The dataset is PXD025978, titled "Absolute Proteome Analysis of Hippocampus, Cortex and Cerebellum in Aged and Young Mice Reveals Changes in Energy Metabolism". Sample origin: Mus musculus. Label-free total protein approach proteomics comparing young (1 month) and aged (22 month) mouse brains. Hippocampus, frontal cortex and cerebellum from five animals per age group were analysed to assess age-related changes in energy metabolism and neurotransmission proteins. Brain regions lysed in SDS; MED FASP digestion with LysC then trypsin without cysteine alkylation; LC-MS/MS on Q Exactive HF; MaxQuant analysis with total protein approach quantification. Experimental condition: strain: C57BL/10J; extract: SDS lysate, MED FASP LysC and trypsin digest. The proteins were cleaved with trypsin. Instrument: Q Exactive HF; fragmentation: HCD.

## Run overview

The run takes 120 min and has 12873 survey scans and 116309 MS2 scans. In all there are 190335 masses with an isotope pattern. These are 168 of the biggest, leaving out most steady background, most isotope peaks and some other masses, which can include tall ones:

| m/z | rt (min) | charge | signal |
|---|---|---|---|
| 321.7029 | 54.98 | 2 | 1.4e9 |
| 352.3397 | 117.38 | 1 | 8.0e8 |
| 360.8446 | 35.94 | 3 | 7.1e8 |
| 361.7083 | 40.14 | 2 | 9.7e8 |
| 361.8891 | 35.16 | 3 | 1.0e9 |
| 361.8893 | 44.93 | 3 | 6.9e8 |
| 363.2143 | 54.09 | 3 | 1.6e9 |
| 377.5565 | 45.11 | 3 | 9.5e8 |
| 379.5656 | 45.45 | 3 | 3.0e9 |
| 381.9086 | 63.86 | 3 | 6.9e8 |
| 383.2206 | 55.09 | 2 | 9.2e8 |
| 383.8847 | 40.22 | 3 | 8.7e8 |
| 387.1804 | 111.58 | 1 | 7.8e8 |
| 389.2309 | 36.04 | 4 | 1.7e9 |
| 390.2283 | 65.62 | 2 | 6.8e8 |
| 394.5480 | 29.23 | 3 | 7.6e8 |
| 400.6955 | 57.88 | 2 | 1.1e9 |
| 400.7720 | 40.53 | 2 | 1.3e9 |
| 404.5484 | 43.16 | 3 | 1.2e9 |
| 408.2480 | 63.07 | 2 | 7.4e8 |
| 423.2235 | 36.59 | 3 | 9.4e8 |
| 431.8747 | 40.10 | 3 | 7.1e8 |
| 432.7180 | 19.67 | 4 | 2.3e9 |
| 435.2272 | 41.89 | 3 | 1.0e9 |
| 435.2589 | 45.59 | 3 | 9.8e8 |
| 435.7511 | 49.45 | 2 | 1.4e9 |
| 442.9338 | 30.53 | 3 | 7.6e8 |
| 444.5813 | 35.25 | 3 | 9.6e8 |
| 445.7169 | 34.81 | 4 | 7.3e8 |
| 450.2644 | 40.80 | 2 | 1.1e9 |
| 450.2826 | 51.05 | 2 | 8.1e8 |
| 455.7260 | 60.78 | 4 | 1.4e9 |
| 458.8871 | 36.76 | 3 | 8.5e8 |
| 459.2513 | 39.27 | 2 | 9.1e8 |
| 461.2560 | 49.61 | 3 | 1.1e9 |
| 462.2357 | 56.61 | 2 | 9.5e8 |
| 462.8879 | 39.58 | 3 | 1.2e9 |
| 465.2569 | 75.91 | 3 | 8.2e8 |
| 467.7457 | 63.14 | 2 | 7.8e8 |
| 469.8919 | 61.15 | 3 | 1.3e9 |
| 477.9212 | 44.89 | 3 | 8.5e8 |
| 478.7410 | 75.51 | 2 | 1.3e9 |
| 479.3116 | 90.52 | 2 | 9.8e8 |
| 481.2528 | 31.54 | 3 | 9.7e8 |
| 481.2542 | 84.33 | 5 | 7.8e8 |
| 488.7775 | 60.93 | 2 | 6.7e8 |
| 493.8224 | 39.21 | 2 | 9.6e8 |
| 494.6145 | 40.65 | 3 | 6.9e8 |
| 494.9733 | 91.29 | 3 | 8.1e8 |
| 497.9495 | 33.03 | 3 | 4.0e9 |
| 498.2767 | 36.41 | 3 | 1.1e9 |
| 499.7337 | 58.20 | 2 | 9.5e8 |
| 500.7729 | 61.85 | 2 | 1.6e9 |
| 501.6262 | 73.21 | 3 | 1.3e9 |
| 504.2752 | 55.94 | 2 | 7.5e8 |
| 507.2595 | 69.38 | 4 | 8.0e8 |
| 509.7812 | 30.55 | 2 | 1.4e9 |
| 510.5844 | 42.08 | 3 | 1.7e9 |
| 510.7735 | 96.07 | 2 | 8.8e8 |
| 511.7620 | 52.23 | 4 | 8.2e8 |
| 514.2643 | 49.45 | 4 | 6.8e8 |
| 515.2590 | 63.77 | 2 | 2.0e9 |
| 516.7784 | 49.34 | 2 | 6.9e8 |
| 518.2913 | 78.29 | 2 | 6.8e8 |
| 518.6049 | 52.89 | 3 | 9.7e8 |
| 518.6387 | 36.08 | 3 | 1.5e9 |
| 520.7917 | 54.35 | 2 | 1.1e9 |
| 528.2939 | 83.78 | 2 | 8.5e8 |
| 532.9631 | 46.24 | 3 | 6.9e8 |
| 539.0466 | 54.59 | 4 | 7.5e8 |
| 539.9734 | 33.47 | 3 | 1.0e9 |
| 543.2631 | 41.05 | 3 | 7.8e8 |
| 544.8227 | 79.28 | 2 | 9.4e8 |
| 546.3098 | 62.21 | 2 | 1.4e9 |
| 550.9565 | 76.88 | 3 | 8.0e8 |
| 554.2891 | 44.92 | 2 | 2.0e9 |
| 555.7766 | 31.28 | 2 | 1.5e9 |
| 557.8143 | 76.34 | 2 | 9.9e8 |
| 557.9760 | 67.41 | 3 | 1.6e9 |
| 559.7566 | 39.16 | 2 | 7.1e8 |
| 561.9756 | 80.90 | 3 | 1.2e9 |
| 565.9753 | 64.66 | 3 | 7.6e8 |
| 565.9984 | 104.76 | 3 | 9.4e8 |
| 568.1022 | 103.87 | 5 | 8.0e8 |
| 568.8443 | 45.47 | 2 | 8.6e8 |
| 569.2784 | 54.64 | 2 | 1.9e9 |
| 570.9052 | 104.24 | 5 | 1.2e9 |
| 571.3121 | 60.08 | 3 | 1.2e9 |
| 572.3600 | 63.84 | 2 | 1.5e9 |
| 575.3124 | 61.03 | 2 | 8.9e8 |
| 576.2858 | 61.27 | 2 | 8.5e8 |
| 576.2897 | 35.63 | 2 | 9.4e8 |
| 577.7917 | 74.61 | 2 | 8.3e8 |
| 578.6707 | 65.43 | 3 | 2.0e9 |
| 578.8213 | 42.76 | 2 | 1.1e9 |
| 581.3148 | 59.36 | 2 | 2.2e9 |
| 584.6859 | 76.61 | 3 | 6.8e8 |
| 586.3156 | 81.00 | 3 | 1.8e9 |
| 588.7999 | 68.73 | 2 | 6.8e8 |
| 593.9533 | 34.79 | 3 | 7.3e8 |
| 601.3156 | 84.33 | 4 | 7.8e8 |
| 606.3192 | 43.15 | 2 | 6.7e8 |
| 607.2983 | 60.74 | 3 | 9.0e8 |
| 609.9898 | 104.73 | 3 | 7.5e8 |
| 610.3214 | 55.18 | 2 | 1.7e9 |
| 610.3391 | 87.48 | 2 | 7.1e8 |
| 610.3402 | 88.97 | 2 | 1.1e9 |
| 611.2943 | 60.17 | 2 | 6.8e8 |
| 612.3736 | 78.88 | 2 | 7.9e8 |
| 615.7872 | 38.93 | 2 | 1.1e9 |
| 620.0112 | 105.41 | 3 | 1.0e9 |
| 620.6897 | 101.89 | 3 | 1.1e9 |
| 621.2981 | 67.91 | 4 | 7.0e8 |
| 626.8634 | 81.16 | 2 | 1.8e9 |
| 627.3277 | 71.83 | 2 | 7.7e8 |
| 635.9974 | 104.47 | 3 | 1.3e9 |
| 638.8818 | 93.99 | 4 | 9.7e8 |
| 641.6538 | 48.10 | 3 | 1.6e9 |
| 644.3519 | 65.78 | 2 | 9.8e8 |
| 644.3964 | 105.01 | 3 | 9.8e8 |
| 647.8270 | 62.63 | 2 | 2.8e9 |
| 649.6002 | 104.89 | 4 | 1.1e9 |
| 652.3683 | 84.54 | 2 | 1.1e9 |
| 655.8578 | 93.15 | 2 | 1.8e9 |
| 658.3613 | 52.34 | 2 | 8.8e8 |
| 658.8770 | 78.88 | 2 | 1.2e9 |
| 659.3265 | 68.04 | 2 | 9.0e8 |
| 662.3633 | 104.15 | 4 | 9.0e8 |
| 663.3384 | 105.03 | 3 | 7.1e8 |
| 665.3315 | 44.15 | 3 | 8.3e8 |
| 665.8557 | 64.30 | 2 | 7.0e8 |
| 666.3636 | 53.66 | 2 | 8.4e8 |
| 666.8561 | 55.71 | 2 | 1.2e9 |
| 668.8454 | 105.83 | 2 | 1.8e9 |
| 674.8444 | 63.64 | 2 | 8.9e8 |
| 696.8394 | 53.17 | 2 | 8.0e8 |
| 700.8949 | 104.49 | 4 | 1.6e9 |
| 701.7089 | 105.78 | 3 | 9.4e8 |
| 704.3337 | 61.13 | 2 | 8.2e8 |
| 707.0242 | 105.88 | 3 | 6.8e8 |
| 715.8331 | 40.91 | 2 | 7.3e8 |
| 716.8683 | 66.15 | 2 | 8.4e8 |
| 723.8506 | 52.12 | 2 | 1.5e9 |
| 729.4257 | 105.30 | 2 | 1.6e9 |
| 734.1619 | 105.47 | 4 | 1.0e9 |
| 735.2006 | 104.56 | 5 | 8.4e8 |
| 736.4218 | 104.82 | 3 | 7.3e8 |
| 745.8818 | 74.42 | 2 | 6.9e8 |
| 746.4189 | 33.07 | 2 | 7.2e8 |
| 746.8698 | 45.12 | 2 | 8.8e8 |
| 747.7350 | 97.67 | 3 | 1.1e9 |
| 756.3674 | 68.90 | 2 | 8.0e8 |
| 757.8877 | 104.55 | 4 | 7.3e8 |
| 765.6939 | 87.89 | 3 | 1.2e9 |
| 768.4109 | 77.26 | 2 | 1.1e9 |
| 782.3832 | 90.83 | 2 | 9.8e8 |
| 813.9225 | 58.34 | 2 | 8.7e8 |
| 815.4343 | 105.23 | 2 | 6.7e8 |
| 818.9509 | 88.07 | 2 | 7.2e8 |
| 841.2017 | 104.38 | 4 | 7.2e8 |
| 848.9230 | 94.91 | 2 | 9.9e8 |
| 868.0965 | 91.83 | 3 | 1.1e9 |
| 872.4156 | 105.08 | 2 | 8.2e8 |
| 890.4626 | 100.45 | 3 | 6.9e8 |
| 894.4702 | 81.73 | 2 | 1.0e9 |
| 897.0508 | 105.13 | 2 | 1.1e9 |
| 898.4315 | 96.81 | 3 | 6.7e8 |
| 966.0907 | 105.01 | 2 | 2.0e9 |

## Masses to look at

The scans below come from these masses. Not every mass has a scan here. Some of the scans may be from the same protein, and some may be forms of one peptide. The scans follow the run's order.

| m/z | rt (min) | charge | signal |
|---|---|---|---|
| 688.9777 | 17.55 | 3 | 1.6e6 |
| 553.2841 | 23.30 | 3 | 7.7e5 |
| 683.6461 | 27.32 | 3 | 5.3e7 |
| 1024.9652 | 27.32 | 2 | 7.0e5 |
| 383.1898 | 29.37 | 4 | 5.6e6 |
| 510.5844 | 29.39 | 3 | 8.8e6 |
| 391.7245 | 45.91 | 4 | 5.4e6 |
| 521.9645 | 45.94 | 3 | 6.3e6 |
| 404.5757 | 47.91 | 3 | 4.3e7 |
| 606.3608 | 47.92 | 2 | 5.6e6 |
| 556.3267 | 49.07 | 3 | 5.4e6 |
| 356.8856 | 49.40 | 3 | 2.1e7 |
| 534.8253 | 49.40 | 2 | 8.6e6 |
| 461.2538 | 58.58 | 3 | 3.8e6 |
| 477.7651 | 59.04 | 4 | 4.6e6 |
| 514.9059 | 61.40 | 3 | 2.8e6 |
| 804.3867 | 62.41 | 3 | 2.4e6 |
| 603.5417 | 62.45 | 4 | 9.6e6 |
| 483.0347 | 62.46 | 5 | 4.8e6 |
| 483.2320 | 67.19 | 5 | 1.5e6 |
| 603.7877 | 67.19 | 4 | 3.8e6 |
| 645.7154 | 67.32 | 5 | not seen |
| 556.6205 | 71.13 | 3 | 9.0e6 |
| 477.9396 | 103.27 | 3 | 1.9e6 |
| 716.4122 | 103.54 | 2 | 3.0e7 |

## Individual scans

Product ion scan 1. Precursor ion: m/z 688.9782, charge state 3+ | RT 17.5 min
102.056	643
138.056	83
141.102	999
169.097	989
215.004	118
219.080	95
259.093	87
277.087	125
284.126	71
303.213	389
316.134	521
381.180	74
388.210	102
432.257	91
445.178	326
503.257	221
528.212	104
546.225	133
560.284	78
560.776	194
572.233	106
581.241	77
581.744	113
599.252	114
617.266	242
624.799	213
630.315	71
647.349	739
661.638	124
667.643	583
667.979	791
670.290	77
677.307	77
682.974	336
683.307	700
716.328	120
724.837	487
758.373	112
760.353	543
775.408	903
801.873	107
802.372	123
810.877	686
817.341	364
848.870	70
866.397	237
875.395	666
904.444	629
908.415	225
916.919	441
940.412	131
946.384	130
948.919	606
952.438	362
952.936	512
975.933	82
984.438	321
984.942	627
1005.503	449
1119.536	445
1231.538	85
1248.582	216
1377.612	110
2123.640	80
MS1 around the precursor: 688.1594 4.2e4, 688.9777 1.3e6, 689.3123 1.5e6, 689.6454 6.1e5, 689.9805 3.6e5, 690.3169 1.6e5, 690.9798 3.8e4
Proposed peptide: PAM[Oxidation]ETAAEENTEQSQERK
Probability: 0.99
Could also be: n/a
From: Neuronal membrane glycoprotein M6-b (Gpm6b, P35803)
Annotation:
303.213  y2
432.257  y3
647.349  y5
775.408  y6
388.210  y6++
904.444  y7
1005.503  y8
503.257  y8++
1119.536  y9
560.284  y9++
1248.582  y10
624.799  y10++
1377.612  y11
724.837  y12++
760.353  y13++
810.877  y14++
875.395  y15++
948.919  y16++
984.438  y17++
169.097  b2
316.134  b3
445.178  b4
546.225  b5
617.266  b6
817.341  b8
946.384  b9
630.315  y5-NH3
758.373  y6-NH3
1231.538  y10-NH3
716.328  y12-NH3++
801.873  y14-H2O++
802.372  y14-NH3++
866.397  y15-H2O++
916.919  y16-CH4SO++
940.412  y16-NH3++
952.438  y17-CH4SO++
975.933  y17-NH3++
381.180  b4-CH4SO
528.212  b5-H2O
599.252  b6-H2O
670.290  b7-H2O
141.102  a2
667.643  p-CH4SO+++
682.974  p-H2O+++
683.307  p-NH3+++
219.080  internal AM[Oxidation]
259.093  internal EE
277.087  internal M[Oxidation]E
102.056  E immonium
667.979  p-CH4SO+++ 13C
952.936  y17-CH4SO++ 13C
984.942  y17++ 13C

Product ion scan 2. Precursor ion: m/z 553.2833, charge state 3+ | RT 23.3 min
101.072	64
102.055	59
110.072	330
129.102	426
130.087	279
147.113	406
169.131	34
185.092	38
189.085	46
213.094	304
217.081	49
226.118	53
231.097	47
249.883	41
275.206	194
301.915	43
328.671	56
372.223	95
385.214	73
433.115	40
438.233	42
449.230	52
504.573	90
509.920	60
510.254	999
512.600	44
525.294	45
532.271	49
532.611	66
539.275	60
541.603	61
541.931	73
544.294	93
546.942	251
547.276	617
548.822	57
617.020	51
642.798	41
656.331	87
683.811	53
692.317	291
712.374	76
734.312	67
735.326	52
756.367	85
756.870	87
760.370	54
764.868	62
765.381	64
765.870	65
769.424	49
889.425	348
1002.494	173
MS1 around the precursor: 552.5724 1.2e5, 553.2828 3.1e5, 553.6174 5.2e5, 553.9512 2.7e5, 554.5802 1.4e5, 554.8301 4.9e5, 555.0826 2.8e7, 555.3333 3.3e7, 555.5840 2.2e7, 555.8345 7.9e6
Proposed peptide: NSMRATVELHEDKK
Probability: 0.90
Could also be: n/a
From: [Pyruvate dehydrogenase (acetyl-transferring)] kinase isozyme 3, mitochondrial (Pdk3, Q922H2)
Annotation:
147.113  y1
275.206  y2
656.331  y5
328.671  y5++
769.424  y6
385.214  y6++
760.370  b7
889.425  b8
1002.494  b9
692.317  b12++
756.367  b13++
129.102  y1-H2O
130.087  y1-NH3
372.223  y3-H2O
683.811  b12-NH3++
547.276  p-H2O+++
102.055  E immonium
110.072  H immonium
756.870  b13++ 13C

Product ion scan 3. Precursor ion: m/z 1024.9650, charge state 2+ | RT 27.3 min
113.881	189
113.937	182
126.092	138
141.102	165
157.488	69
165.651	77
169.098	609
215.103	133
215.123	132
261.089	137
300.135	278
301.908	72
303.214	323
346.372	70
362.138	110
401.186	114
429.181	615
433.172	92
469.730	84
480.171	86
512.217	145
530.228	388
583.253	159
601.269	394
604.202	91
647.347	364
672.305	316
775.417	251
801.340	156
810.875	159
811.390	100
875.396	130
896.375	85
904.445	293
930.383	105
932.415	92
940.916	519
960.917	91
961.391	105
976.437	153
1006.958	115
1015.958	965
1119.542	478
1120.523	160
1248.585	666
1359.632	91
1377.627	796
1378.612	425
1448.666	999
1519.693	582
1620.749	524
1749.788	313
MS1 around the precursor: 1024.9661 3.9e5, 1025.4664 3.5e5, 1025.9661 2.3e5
Against scan 1, the neutral mass is about 16.00 Da lighter. Shared peaks include scan 1's y5, y6, y7, y9, y10, y11, y14++ and y15++. Shifted by that mass: scan 1's b3 to 300.135, b4 to 429.181, b5 to 530.228, b6 to 601.269, b8 to 801.340.
Proposed peptide: PAMETAAEENTEQSQERK
Probability: 0.99
Could also be: n/a
From: Neuronal membrane glycoprotein M6-b (Gpm6b, P35803)
Annotation:
303.214  y2
647.347  y5
775.417  y6
904.445  y7
1119.542  y9
1248.585  y10
1377.627  y11
1448.666  y12
1519.693  y13
1620.749  y14
810.875  y14++
1749.788  y15
875.396  y15++
940.916  y16++
976.437  y17++
169.098  b2
300.135  b3
429.181  b4
530.228  b5
601.269  b6
672.305  b7
801.340  b8
930.383  b9
1359.632  y11-H2O
932.415  y16-NH3++
512.217  b5-H2O
583.253  b6-H2O
141.102  a2
401.186  a4
1015.958  p-H2O++
261.089  internal ME
362.138  internal MET
433.172  internal AMET

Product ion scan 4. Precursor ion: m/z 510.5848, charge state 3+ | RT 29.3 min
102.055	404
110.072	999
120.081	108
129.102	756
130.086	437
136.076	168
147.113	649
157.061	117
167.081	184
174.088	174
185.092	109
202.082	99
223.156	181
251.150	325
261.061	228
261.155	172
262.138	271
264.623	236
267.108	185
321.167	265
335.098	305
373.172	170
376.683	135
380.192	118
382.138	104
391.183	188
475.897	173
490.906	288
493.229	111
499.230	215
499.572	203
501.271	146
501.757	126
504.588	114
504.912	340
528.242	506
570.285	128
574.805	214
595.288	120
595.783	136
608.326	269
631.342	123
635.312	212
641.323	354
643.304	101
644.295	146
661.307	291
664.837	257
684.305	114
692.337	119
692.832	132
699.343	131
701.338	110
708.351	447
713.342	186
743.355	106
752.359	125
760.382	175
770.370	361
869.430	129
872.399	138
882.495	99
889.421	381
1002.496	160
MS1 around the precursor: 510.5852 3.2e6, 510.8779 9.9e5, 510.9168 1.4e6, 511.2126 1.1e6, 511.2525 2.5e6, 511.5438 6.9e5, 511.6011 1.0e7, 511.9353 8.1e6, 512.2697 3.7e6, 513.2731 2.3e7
Compared with scan 2, the neutral mass is about 128.10 Da lighter. Shared peaks include that scan's b7, b8, b9 and y1. Moved by the same mass, divided by the ion's charge: scan 2's y5 to 528.242 (y4 here), y5++ to 264.623 (y4++ here), y6 to 641.323 (y5 here), y6++ to 321.167 (y5++ here).
Proposed peptide: NSMRATVELHEDK
Probability: 0.99
Could also be: n/a
From: [Pyruvate dehydrogenase (acetyl-transferring)] kinase isozyme 3, mitochondrial (Pdk3, Q922H2)
Annotation:
147.113  y1
262.138  y2
391.183  y3
528.242  y4
264.623  y4++
641.323  y5
321.167  y5++
770.370  y6
869.430  y7
664.837  y11++
708.351  y12++
202.082  b2
661.307  b6
760.382  b7
889.421  b8
1002.496  b9
501.757  b9++
570.285  b10++
129.102  y1-H2O
130.086  y1-NH3
373.172  y3-H2O
752.359  y6-H2O
376.683  y6-H2O++
699.343  y12-H2O++
643.304  b6-H2O
743.355  b7-NH3
872.399  b8-NH3
174.088  a2
504.588  p-H2O+++
504.912  p-NH3+++
223.156  internal LH-CO
251.150  internal LH
267.108  internal HE
380.192  internal ELH
382.138  internal HED
102.055  E immonium
110.072  H immonium

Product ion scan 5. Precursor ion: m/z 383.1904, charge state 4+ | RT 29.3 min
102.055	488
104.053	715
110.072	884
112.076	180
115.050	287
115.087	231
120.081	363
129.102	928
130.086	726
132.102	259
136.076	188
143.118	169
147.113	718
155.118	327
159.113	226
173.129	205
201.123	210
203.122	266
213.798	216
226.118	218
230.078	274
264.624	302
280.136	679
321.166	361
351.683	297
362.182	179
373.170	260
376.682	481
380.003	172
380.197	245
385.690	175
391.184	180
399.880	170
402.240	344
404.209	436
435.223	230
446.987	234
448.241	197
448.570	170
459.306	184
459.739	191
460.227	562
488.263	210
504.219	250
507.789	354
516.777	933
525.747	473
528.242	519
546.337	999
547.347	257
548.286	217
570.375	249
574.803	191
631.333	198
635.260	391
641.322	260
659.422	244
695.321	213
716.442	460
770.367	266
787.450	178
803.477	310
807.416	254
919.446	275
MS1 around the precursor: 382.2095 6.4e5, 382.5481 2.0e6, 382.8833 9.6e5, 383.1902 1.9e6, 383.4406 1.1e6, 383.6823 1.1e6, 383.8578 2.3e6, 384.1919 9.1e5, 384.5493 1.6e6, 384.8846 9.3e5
The same neutral mass as scan 4, in a different charge state and at about the same time. Recurring here: that scan's y1, y3, y4, y4++, y5, y5++ and y6.
Proposed peptide: NSMRATVELHEDK
Probability: 0.99
Could also be: n/a
From: [Pyruvate dehydrogenase (acetyl-transferring)] kinase isozyme 3, mitochondrial (Pdk3, Q922H2)
Annotation:
147.113  y1
391.184  y3
528.242  y4
264.624  y4++
641.322  y5
321.166  y5++
770.367  y6
385.690  y6++
435.223  y7++
399.880  y10+++
129.102  y1-H2O
130.086  y1-NH3
373.170  y3-H2O
376.682  y6-H2O++
102.055  E immonium
104.053  M immonium
110.072  H immonium

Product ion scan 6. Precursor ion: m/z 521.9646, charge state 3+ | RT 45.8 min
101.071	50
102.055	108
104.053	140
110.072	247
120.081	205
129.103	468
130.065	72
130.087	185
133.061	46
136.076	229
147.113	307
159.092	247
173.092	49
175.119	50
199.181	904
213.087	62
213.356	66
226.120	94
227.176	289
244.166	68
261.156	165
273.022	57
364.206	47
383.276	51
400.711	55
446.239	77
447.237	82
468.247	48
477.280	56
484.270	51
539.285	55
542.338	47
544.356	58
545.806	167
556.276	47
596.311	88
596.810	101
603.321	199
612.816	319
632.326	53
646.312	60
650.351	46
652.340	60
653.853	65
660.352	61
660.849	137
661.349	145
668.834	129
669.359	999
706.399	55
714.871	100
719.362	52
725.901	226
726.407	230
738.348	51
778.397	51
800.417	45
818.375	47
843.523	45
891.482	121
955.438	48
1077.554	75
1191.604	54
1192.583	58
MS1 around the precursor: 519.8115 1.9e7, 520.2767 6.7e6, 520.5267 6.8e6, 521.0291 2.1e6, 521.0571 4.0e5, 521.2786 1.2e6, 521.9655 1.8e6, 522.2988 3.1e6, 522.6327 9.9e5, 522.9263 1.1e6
Proposed peptide: LIILRHGEGQWNK
Probability: 0.99
Could also be: n/a
From: Bisphosphoglycerate mutase (Bpgm, P15327)
Annotation:
147.113  y1
261.156  y2
447.237  y3
818.375  y7
955.438  y8
556.276  y9++
612.816  y10++
669.359  y11++
725.901  y12++
484.270  y12+++
227.176  b2
129.103  y1-H2O
130.087  y1-NH3
660.352  y11-H2O++
660.849  y11-NH3++
199.181  a2
383.276  internal ILR
101.071  Q immonium
102.055  E immonium
110.072  H immonium
159.092  W immonium
661.349  y11-NH3++ 13C
726.407  y12++ 13C

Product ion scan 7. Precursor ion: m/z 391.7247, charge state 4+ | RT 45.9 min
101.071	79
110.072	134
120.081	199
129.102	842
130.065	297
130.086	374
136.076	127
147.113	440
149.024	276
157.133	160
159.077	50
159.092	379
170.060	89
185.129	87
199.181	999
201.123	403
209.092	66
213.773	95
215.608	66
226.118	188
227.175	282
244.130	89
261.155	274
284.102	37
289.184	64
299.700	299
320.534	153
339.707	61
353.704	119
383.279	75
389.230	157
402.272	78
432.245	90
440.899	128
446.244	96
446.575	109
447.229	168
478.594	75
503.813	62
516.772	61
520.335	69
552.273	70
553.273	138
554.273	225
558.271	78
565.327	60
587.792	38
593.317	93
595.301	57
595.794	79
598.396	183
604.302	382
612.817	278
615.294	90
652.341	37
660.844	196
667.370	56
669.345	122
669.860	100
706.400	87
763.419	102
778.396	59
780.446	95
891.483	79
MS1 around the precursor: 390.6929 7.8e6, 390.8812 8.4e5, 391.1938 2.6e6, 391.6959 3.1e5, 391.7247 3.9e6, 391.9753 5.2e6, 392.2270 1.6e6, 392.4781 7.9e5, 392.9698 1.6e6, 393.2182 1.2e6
Same neutral mass as scan 6, at another charge and at about the same time. Shared peaks include that scan's b2, y1, y2, y3 and y10++.
Proposed peptide: LIILRHGEGQWNK
Probability: 0.99
Could also be: n/a
From: Bisphosphoglycerate mutase (Bpgm, P15327)
Annotation:
147.113  y1
261.155  y2
447.229  y3
612.817  y10++
446.575  y11+++
227.175  b2
402.272  b7++
129.102  y1-H2O
130.086  y1-NH3
244.130  y2-NH3
215.608  y3-NH3++
558.271  y4-NH3
615.294  y5-NH3
604.302  y10-NH3++
660.844  y11-NH3++
199.181  a2
383.279  internal ILR
520.335  internal ILRH
101.071  Q immonium
110.072  H immonium
159.092  W immonium

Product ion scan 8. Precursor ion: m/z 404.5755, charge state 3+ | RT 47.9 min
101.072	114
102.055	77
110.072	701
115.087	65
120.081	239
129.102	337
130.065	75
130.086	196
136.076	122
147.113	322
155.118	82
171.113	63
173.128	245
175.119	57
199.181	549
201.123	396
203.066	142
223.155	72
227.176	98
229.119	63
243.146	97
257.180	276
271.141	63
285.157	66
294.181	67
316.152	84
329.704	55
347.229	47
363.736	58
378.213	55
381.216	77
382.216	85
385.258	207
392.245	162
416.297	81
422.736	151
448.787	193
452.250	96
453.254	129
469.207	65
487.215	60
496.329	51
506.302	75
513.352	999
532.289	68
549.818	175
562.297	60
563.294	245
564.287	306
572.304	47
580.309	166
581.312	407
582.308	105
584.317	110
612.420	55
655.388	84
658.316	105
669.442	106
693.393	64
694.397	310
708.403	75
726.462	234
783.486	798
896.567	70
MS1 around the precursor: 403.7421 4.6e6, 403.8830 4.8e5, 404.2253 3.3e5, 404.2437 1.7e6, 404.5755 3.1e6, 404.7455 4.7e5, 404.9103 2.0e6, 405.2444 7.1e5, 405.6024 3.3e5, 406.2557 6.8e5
Proposed peptide: ISDLGGGVPLRK
Probability: 0.99
Could also be: n/a
From: [Pyruvate dehydrogenase (acetyl-transferring)] kinase isozyme 3, mitochondrial (Pdk3, Q922H2)
Annotation:
147.113  y1
416.297  y3
513.352  y4
257.180  y4++
612.420  y5
669.442  y6
726.462  y7
363.736  y7++
783.486  y8
392.245  y8++
896.567  y9
448.787  y9++
506.302  y10++
549.818  y11++
201.123  b2
316.152  b3
129.102  y1-H2O
130.086  y1-NH3
496.329  y4-NH3
173.128  a2
171.113  internal LG
203.066  internal SD
229.119  internal DL
271.141  internal GGGV
285.157  internal LGGG

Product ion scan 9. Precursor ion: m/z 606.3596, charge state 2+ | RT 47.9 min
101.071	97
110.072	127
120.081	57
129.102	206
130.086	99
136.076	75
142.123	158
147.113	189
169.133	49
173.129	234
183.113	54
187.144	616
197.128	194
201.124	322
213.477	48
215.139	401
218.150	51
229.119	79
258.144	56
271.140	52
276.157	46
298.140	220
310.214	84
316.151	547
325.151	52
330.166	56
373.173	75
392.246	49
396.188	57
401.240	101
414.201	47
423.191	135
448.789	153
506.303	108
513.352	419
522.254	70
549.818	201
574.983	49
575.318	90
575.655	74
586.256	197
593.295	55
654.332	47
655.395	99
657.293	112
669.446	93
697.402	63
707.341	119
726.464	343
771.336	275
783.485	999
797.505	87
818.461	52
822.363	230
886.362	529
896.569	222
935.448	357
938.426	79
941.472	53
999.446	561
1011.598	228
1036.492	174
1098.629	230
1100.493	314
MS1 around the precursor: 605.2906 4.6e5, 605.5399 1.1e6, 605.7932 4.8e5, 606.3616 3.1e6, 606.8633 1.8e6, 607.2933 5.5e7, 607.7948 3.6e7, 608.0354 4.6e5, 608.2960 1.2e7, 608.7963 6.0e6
Same neutral mass as scan 8, at another charge and at about the same time. The peaks in common include scan 8's y6, y7, y8, y8++, y9, y9++, y10++ and y11++.
Proposed peptide: ISDLGGGVPLRK
Probability: 0.99
Could also be: n/a
From: [Pyruvate dehydrogenase (acetyl-transferring)] kinase isozyme 3, mitochondrial (Pdk3, Q922H2)
Annotation:
147.113  y1
513.352  y4
669.446  y6
726.464  y7
783.485  y8
392.246  y8++
896.569  y9
448.789  y9++
1011.598  y10
506.303  y10++
1098.629  y11
549.818  y11++
201.124  b2
316.151  b3
129.102  y1-H2O
130.086  y1-NH3
183.113  b2-H2O
298.140  b3-H2O
173.129  a2
169.133  internal VP-CO
197.128  internal VP
229.119  internal DL
271.140  internal GGGV
310.214  internal VPL
373.173  internal SDLG

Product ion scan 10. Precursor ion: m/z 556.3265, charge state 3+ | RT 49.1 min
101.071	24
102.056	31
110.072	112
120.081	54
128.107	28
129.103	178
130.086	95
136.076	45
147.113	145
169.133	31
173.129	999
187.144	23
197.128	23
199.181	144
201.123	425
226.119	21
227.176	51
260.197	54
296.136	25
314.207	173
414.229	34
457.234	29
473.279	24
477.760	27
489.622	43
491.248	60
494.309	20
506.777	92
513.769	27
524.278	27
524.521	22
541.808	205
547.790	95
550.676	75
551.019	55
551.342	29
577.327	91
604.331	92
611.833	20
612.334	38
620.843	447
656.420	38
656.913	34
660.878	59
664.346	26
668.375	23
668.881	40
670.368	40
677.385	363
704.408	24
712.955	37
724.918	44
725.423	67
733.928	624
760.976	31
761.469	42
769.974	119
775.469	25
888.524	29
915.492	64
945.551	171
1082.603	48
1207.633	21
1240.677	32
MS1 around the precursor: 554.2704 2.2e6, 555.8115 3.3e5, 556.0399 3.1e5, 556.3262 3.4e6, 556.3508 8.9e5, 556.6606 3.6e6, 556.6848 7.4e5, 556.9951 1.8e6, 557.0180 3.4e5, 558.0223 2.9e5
Proposed peptide: SILISAHGNSSRALLK
Probability: 0.99
Could also be: n/a
From: Bisphosphoglycerate mutase (Bpgm, P15327)
Annotation:
147.113  y1
260.197  y2
187.144  y3++
888.524  y8
945.551  y9
473.279  y9++
1082.603  y10
541.808  y10++
577.327  y11++
1240.677  y12
620.843  y12++
677.385  y13++
733.928  y14++
489.622  y14+++
201.123  b2
314.207  b3
612.334  b12++
129.103  y1-H2O
130.086  y1-NH3
611.833  y12-H2O++
668.375  y13-H2O++
724.918  y14-H2O++
704.408  b7-H2O
173.129  a2
199.181  internal IL-CO
227.176  internal IL
296.136  internal SAH
110.072  H immonium
725.423  y14-H2O++ 13C

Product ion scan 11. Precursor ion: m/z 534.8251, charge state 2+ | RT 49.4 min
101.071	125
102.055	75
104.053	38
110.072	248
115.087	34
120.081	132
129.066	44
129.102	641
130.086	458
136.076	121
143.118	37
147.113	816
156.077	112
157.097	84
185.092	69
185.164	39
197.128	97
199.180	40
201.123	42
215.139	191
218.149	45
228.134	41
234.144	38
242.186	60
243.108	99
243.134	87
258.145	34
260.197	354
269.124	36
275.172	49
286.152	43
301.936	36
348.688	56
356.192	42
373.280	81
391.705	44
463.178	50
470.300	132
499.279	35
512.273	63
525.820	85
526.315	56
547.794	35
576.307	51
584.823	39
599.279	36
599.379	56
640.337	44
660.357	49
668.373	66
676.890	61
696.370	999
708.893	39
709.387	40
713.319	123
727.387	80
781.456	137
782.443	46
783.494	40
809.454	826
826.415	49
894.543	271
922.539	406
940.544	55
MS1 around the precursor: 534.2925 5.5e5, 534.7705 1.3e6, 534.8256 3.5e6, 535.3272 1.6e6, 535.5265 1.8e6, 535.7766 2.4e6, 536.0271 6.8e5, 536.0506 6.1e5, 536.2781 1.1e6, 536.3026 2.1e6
Proposed peptide: ERIAPEILK
Probability: 0.99
Could also be: n/a
From: Bisphosphoglycerate mutase (Bpgm, P15327)
Annotation:
147.113  y1
260.197  y2
373.280  y3
599.379  y5
783.494  y7
470.300  y8++
286.152  b2
696.370  b6
348.688  b6++
809.454  b7
922.539  b8
129.102  y1-H2O
130.086  y1-NH3
242.186  y2-H2O
269.124  b2-NH3
102.055  a1
668.373  a6
781.456  a7
894.543  a8
525.820  p-H2O++
526.315  p-NH3++
215.139  internal EI-CO
243.134  internal EI

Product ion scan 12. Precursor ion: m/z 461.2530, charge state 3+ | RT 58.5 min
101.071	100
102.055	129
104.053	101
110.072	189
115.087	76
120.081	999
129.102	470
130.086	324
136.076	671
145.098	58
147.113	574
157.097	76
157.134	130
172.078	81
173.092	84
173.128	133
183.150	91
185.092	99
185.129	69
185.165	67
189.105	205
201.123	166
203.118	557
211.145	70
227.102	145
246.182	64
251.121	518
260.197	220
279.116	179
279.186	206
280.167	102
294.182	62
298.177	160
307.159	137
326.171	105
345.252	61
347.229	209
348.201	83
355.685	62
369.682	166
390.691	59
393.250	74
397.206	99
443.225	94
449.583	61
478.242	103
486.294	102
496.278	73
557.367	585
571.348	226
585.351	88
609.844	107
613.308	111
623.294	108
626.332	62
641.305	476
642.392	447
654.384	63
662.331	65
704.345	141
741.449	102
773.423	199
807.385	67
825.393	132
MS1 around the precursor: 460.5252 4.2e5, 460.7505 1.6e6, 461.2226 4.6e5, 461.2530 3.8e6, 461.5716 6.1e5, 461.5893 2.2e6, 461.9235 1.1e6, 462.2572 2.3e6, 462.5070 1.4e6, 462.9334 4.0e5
Proposed peptide: YSRFSPSPLSIK
Probability: 0.99
Could also be: n/a
From: [Pyruvate dehydrogenase (acetyl-transferring)] kinase isozyme 3, mitochondrial (Pdk3, Q922H2)
Annotation:
147.113  y1
260.197  y2
347.229  y3
557.367  y5
279.186  y5++
741.449  y7
609.844  y11++
641.305  b5
369.682  b6++
825.393  b7
129.102  y1-H2O
130.086  y1-NH3
623.294  b5-H2O
807.385  b7-H2O
613.308  a5
157.097  internal SP-CO
173.128  internal LS-CO
183.150  internal PL-CO
185.092  internal SP
201.123  internal LS
211.145  internal PL
280.167  internal SPL-H2O
298.177  internal SPL
478.242  internal SRFS
120.081  F immonium
136.076  Y immonium

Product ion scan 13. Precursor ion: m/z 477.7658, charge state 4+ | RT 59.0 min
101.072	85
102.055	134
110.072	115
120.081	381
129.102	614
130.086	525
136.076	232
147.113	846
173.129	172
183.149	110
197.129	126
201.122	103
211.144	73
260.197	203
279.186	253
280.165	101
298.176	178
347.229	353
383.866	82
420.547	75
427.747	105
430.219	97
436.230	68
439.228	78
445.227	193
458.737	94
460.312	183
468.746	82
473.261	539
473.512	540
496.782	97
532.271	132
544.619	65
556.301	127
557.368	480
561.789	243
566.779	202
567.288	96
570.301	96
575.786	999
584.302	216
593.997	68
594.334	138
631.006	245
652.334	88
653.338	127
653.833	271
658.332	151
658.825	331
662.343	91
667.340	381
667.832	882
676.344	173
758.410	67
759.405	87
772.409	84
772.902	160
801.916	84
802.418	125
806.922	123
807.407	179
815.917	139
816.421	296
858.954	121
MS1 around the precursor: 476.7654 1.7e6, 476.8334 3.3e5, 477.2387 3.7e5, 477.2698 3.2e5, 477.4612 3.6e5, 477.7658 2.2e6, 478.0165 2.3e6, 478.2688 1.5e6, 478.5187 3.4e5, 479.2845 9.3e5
Against scan 12, this peptide measures about 526.30 Da heavier. The peaks in common include scan 12's y1, y2, y3, y5 and y5++.
Proposed peptide: QIERYSRFSPSPLSIK
Probability: 0.99
Could also be: n/a
From: [Pyruvate dehydrogenase (acetyl-transferring)] kinase isozyme 3, mitochondrial (Pdk3, Q922H2)
Annotation:
147.113  y1
260.197  y2
347.229  y3
460.312  y4
557.368  y5
279.186  y5++
556.301  y14+++
593.997  y15+++
584.302  b9++
676.344  b11++
129.102  y1-H2O
130.086  y1-NH3
458.737  b7-NH3++
532.271  b8-NH3++
575.786  b9-NH3++
667.340  b11-H2O++
667.832  b11-NH3++
772.409  b13-H2O++
772.902  b13-NH3++
815.917  b14-H2O++
101.072  a1
473.261  p-H2O++++
473.512  p-NH3++++
173.129  internal LS-CO
183.149  internal PL-CO
201.122  internal LS
211.144  internal PL
280.165  internal SPL-H2O
298.176  internal SPL
102.055  E immonium
120.081  F immonium
136.076  Y immonium
594.334  y15+++ 13C

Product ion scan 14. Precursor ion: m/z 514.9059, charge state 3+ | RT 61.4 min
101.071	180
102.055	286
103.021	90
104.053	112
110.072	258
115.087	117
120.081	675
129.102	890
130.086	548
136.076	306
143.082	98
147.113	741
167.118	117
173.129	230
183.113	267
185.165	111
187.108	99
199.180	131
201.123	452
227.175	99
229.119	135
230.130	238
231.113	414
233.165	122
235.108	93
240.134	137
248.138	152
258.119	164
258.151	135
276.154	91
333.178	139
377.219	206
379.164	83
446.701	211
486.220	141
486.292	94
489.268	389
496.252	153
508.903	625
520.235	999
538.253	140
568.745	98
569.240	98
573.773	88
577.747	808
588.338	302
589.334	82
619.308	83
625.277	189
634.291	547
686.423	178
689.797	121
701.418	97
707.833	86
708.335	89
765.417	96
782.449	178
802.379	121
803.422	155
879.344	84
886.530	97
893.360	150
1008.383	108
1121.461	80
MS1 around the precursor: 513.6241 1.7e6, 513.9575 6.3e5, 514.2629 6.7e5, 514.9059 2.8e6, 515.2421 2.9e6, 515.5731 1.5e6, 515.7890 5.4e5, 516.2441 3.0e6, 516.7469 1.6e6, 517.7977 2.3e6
Proposed peptide: QFLDFGRDNACEK
Probability: 0.99
Could also be: n/a
From: [Pyruvate dehydrogenase (acetyl-transferring)] kinase isozyme 3, mitochondrial (Pdk3, Q922H2)
Annotation:
147.113  y1
276.154  y2
379.164  y3
446.701  y8++
520.235  y9++
577.747  y10++
707.833  y12++
708.335  b6
129.102  y1-H2O
130.086  y1-NH3
568.745  y10-H2O++
569.240  y10-NH3++
538.253  b9-H2O++
573.773  b10-H2O++
625.277  b11-H2O++
689.797  b12-H2O++
101.071  a1
248.138  a2
508.903  p-H2O+++
201.123  internal LD-CO
229.119  internal LD
102.055  E immonium
120.081  F immonium

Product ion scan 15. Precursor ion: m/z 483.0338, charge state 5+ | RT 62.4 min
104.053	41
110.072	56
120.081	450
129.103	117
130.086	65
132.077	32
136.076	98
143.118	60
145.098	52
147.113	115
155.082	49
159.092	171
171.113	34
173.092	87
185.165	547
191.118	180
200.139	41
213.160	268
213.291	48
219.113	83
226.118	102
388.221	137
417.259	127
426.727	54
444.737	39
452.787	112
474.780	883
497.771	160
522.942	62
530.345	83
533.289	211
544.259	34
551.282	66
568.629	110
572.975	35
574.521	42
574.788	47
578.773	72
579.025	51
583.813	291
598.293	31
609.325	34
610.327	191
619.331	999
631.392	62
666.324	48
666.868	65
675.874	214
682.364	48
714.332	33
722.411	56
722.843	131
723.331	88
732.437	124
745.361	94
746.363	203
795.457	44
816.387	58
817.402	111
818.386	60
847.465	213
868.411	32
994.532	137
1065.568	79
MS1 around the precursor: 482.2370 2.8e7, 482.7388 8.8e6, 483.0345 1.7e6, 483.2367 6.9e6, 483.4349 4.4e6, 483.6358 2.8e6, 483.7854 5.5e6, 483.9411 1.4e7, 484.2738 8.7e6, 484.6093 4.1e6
Proposed peptide: VNSRAEMEIGRYHWMYPGSK
Probability: 0.90
Could also be: n/a
From: Neuronal membrane glycoprotein M6-b (Gpm6b, P35803)
Annotation:
147.113  y1
388.221  y4
551.282  y5
868.411  y7
544.259  b10++
129.103  y1-H2O
130.086  y1-NH3
104.053  M immonium
110.072  H immonium
136.076  Y immonium
159.092  W immonium
Probably mixed in: VLATAFDTTLGGRK (3+, m/z 483.94): b2 213.160, y4 417.259, y5 530.345, y6 631.392, y7 732.437, y8 847.465, y9 994.532, y10 1065.568

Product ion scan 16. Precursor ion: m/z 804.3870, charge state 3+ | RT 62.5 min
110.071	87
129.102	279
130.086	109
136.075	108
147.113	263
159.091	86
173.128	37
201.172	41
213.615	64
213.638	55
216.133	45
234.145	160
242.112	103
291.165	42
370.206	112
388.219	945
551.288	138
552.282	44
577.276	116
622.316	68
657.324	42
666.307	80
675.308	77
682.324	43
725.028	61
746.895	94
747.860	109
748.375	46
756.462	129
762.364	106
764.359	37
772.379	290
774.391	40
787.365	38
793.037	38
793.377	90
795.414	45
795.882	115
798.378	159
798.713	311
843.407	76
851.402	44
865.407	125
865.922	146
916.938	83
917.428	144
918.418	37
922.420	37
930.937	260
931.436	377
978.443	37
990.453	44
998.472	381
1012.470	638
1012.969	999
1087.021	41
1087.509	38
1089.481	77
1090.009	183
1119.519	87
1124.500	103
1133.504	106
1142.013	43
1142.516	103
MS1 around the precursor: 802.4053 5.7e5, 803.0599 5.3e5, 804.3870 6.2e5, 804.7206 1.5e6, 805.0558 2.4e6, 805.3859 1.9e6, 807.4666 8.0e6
The same neutral mass as scan 15, in a different charge state and at about the same time. Shared peaks include that scan's y1, y4 and y5.
Proposed peptide: VNSRAEMEIGRYHWMYPGSK
Probability: 0.99
Could also be: n/a
From: Neuronal membrane glycoprotein M6-b (Gpm6b, P35803)
Annotation:
147.113  y1
234.145  y2
291.165  y3
388.219  y4
551.288  y5
682.324  y6
747.860  y12++
657.324  b6
917.428  b8
1087.509  b10
622.316  b11++
772.379  b13++
865.407  b14++
930.937  b15++
1012.470  b16++
129.102  y1-H2O
130.086  y1-NH3
216.133  y2-H2O
370.206  y4-H2O
922.420  b15-NH3++
1124.500  b19-NH3++
798.378  p-H2O+++
798.713  p-NH3+++
242.112  internal PGS
110.071  H immonium
136.075  Y immonium
159.091  W immonium
931.436  b15++ 13C
1012.969  b16++ 13C

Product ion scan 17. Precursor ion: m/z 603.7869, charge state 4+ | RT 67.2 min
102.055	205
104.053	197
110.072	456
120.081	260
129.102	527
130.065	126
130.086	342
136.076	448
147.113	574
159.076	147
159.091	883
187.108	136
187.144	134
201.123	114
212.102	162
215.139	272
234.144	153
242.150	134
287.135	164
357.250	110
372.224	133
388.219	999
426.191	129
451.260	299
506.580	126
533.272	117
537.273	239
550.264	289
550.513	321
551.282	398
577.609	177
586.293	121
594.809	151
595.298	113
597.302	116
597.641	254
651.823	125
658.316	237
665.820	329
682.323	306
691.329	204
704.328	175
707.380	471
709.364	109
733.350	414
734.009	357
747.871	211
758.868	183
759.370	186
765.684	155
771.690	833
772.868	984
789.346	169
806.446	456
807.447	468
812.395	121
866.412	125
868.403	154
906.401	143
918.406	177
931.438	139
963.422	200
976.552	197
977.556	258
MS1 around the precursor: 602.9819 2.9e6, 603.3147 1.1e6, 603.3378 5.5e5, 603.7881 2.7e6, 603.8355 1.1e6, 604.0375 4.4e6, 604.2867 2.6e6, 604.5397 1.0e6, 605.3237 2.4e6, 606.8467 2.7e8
Against scan 16, the neutral mass is about 0.98 Da heavier. Recurring here: scan 16's y1, y2, y4, y5, y6 and y12++. Shifted by that mass, divided by the ion's charge: scan 16's b6 to 658.316, b8 to 918.406, b13++ to 772.868, b15++ to 931.438.
Proposed peptide: VN[Deamidated]SRAEMEIGRYHWMYPGSK
Probability: 0.95
Could also be: n/a
From: Neuronal membrane glycoprotein M6-b (Gpm6b, P35803)
Annotation:
147.113  y1
234.144  y2
388.219  y4
551.282  y5
682.323  y6
868.403  y7
691.329  y11++
747.871  y12++
812.395  y13++
733.350  y18+++
550.264  y18++++
771.690  y19+++
658.316  b6
918.406  b8
772.868  b13++
577.609  b14+++
931.438  b15++
129.102  y1-H2O
130.086  y1-NH3
533.272  y5-H2O
426.191  y7-NH3++
187.108  a2
102.055  E immonium
104.053  M immonium
110.072  H immonium
136.076  Y immonium
159.091  W immonium
550.513  y18++++ 13C

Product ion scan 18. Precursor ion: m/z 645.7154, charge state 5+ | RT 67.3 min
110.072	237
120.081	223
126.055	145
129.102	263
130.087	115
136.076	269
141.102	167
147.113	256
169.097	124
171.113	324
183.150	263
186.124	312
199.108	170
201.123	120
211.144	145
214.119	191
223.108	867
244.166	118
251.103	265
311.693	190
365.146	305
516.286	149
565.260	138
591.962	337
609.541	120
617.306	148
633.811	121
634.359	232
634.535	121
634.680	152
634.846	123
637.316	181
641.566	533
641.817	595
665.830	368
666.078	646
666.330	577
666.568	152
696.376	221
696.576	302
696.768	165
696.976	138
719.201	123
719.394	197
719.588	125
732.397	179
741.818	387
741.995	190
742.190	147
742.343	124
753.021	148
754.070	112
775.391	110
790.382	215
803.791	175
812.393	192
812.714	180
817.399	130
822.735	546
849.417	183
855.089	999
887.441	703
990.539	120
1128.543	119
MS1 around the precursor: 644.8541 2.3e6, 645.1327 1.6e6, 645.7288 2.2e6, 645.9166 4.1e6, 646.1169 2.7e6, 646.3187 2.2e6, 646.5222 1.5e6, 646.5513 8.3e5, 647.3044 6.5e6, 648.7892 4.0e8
Proposed peptide: SYNVTPPPIEESHPYFHEIYSDRRYK
Probability: 0.90
Could also be: n/a
From: Bisphosphoglycerate mutase (Bpgm, P15327)
Annotation:
147.113  y1
311.693  y4++
887.441  y13++
591.962  y13+++
790.382  y18+++
822.735  y19+++
855.089  y20+++
251.103  b2
365.146  b3
565.260  b5
129.102  y1-H2O
130.087  y1-NH3
719.394  y5-H2O
742.343  b7-NH3
223.108  a2
110.072  H immonium
120.081  F immonium
136.076  Y immonium

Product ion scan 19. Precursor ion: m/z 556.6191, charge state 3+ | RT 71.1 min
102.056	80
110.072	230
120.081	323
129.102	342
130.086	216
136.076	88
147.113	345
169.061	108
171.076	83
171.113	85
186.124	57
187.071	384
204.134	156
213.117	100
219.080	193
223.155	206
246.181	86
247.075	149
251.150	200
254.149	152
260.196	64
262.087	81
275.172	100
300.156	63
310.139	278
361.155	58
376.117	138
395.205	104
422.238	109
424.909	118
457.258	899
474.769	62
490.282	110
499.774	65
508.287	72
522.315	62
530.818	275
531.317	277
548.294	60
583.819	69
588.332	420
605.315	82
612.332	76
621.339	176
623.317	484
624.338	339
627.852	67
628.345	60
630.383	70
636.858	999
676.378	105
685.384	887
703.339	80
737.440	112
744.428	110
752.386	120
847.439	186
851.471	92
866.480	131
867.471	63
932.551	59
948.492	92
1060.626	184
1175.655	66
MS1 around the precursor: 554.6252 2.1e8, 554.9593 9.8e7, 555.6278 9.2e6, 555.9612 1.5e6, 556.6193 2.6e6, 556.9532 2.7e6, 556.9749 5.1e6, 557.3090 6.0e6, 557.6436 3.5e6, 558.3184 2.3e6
Proposed peptide: HIGSIDPTCNVADVVK
Probability: 0.99
Could also be: n/a
From: [Pyruvate dehydrogenase (acetyl-transferring)] kinase isozyme 3, mitochondrial (Pdk3, Q922H2)
Annotation:
147.113  y1
246.181  y2
531.317  y5
630.383  y6
744.428  y7
847.439  y8
948.492  y9
251.150  b2
395.205  b4
508.287  b5
623.317  b6
129.102  y1-H2O
130.086  y1-NH3
490.282  b5-H2O
605.315  b6-H2O
223.155  a2
110.072  H immonium
Probably mixed in: EGIPPDQQRLIFAGK (3+, m/z 556.97): b2 187.071, y2 204.134, y3 275.172, b3 300.156, y4 422.238, y9 1060.626, y10 1175.655

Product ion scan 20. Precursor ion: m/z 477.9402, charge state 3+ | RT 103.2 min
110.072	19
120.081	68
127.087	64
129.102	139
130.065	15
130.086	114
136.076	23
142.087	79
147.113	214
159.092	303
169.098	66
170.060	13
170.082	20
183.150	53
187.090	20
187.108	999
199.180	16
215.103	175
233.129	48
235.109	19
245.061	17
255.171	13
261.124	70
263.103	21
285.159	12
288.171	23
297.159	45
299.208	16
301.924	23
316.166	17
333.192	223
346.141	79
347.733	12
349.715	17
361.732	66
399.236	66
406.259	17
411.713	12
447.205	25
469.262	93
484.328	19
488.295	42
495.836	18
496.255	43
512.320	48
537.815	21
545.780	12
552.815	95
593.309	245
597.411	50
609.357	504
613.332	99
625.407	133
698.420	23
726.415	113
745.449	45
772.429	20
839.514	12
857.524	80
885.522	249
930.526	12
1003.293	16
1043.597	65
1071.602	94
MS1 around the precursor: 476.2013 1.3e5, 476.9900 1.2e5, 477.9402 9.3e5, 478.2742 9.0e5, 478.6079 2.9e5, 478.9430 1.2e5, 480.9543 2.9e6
Proposed peptide: DVLERLLPYWK
Probability: 0.99
Could also be: n/a
From: Bisphosphoglycerate mutase (Bpgm, P15327)
Annotation:
147.113  y1
333.192  y2
496.255  y3
593.309  y4
297.159  y4++
488.295  y7++
552.815  y8++
609.357  y9++
215.103  b2
613.332  b5
726.415  b6
129.102  y1-H2O
130.086  y1-NH3
316.166  y2-NH3
187.108  a2
698.420  a6
233.129  internal PY-CO
261.124  internal PY
399.236  internal LER
447.205  internal PYW
512.320  internal LERL
136.076  Y immonium
159.092  W immonium

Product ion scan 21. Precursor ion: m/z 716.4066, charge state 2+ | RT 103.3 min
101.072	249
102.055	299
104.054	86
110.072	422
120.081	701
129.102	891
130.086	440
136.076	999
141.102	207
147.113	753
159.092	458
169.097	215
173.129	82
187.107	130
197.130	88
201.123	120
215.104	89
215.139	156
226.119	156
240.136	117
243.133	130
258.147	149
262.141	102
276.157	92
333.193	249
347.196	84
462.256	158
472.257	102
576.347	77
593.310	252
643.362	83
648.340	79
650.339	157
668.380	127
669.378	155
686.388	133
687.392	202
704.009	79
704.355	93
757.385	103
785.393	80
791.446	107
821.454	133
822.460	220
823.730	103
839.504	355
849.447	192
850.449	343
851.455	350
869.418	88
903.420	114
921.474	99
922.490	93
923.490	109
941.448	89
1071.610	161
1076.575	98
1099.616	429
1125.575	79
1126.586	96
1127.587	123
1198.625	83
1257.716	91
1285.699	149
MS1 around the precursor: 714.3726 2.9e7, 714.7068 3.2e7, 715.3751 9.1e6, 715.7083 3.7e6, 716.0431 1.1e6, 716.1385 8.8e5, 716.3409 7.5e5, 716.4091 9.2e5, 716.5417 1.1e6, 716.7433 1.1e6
The same neutral mass as scan 20, at another charge and at about the same time. Recurring here: scan 20's b2, y1, y2 and y4.
Proposed peptide: DVLERLLPYWK
Probability: 0.90
Could also be: n/a
From: Bisphosphoglycerate mutase (Bpgm, P15327)
Annotation:
147.113  y1
333.193  y2
593.310  y4
215.104  b2
839.504  b7
1099.616  b9
1285.699  b10
643.362  b10++
129.102  y1-H2O
130.086  y1-NH3
822.460  b7-NH3
187.107  a2
102.055  E immonium
136.076  Y immonium
159.092  W immonium

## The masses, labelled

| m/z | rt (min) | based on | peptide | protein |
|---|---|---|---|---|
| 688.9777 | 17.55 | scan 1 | PAM[Oxidation]ETAAEENTEQSQERK | Gpm6b |
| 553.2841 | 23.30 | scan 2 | NSMRATVELHEDKK | Pdk3 |
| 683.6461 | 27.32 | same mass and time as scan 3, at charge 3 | PAMETAAEENTEQSQERK | Gpm6b |
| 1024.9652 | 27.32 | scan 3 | PAMETAAEENTEQSQERK | Gpm6b |
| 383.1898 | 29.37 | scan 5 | NSMRATVELHEDK | Pdk3 |
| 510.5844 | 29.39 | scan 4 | NSMRATVELHEDK | Pdk3 |
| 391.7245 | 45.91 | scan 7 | LIILRHGEGQWNK | Bpgm |
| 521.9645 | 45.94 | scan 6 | LIILRHGEGQWNK | Bpgm |
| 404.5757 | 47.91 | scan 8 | ISDLGGGVPLRK | Pdk3 |
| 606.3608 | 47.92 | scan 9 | ISDLGGGVPLRK | Pdk3 |
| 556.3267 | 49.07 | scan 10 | SILISAHGNSSRALLK | Bpgm |
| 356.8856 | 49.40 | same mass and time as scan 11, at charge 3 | ERIAPEILK | Bpgm |
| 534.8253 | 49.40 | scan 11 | ERIAPEILK | Bpgm |
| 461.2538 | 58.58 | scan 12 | YSRFSPSPLSIK | Pdk3 |
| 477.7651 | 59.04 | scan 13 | QIERYSRFSPSPLSIK | Pdk3 |
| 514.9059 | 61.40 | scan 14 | QFLDFGRDNACEK | Pdk3 |
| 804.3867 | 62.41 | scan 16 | VNSRAEMEIGRYHWMYPGSK | Gpm6b |
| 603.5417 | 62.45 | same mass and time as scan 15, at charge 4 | VNSRAEMEIGRYHWMYPGSK | Gpm6b |
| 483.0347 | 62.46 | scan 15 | VNSRAEMEIGRYHWMYPGSK | Gpm6b |
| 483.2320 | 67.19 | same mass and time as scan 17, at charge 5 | VN[Deamidated]SRAEMEIGRYHWMYPGSK | Gpm6b |
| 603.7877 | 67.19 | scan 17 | VN[Deamidated]SRAEMEIGRYHWMYPGSK | Gpm6b |
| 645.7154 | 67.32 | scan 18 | SYNVTPPPIEESHPYFHEIYSDRRYK | Bpgm |
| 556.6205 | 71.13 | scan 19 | HIGSIDPTCNVADVVK | Pdk3 |
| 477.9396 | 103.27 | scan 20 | DVLERLLPYWK | Bpgm |
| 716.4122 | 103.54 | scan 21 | DVLERLLPYWK | Bpgm |

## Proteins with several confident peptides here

- Scans 1, 3, 15, 16 and 17: 2 peptides of Neuronal membrane glycoprotein M6-b (Gpm6b, P35803). These scans cover residues 3-40 of its 328 residues.
- Scans 2, 4, 5, 8, 9, 12, 13, 14 and 19: 7 peptides of [Pyruvate dehydrogenase (acetyl-transferring)] kinase isozyme 3, mitochondrial (Pdk3, Q922H2). These scans cover residues 15-43, 183-198, 251-264 and 285-296 of its 415 residues.
- Scans 6, 7, 10, 11, 18, 20 and 21: 5 peptides of Bisphosphoglycerate mutase (Bpgm, P15327). These scans cover residues 6-18, 118-143, 160-179 and 182-197 of its 259 residues.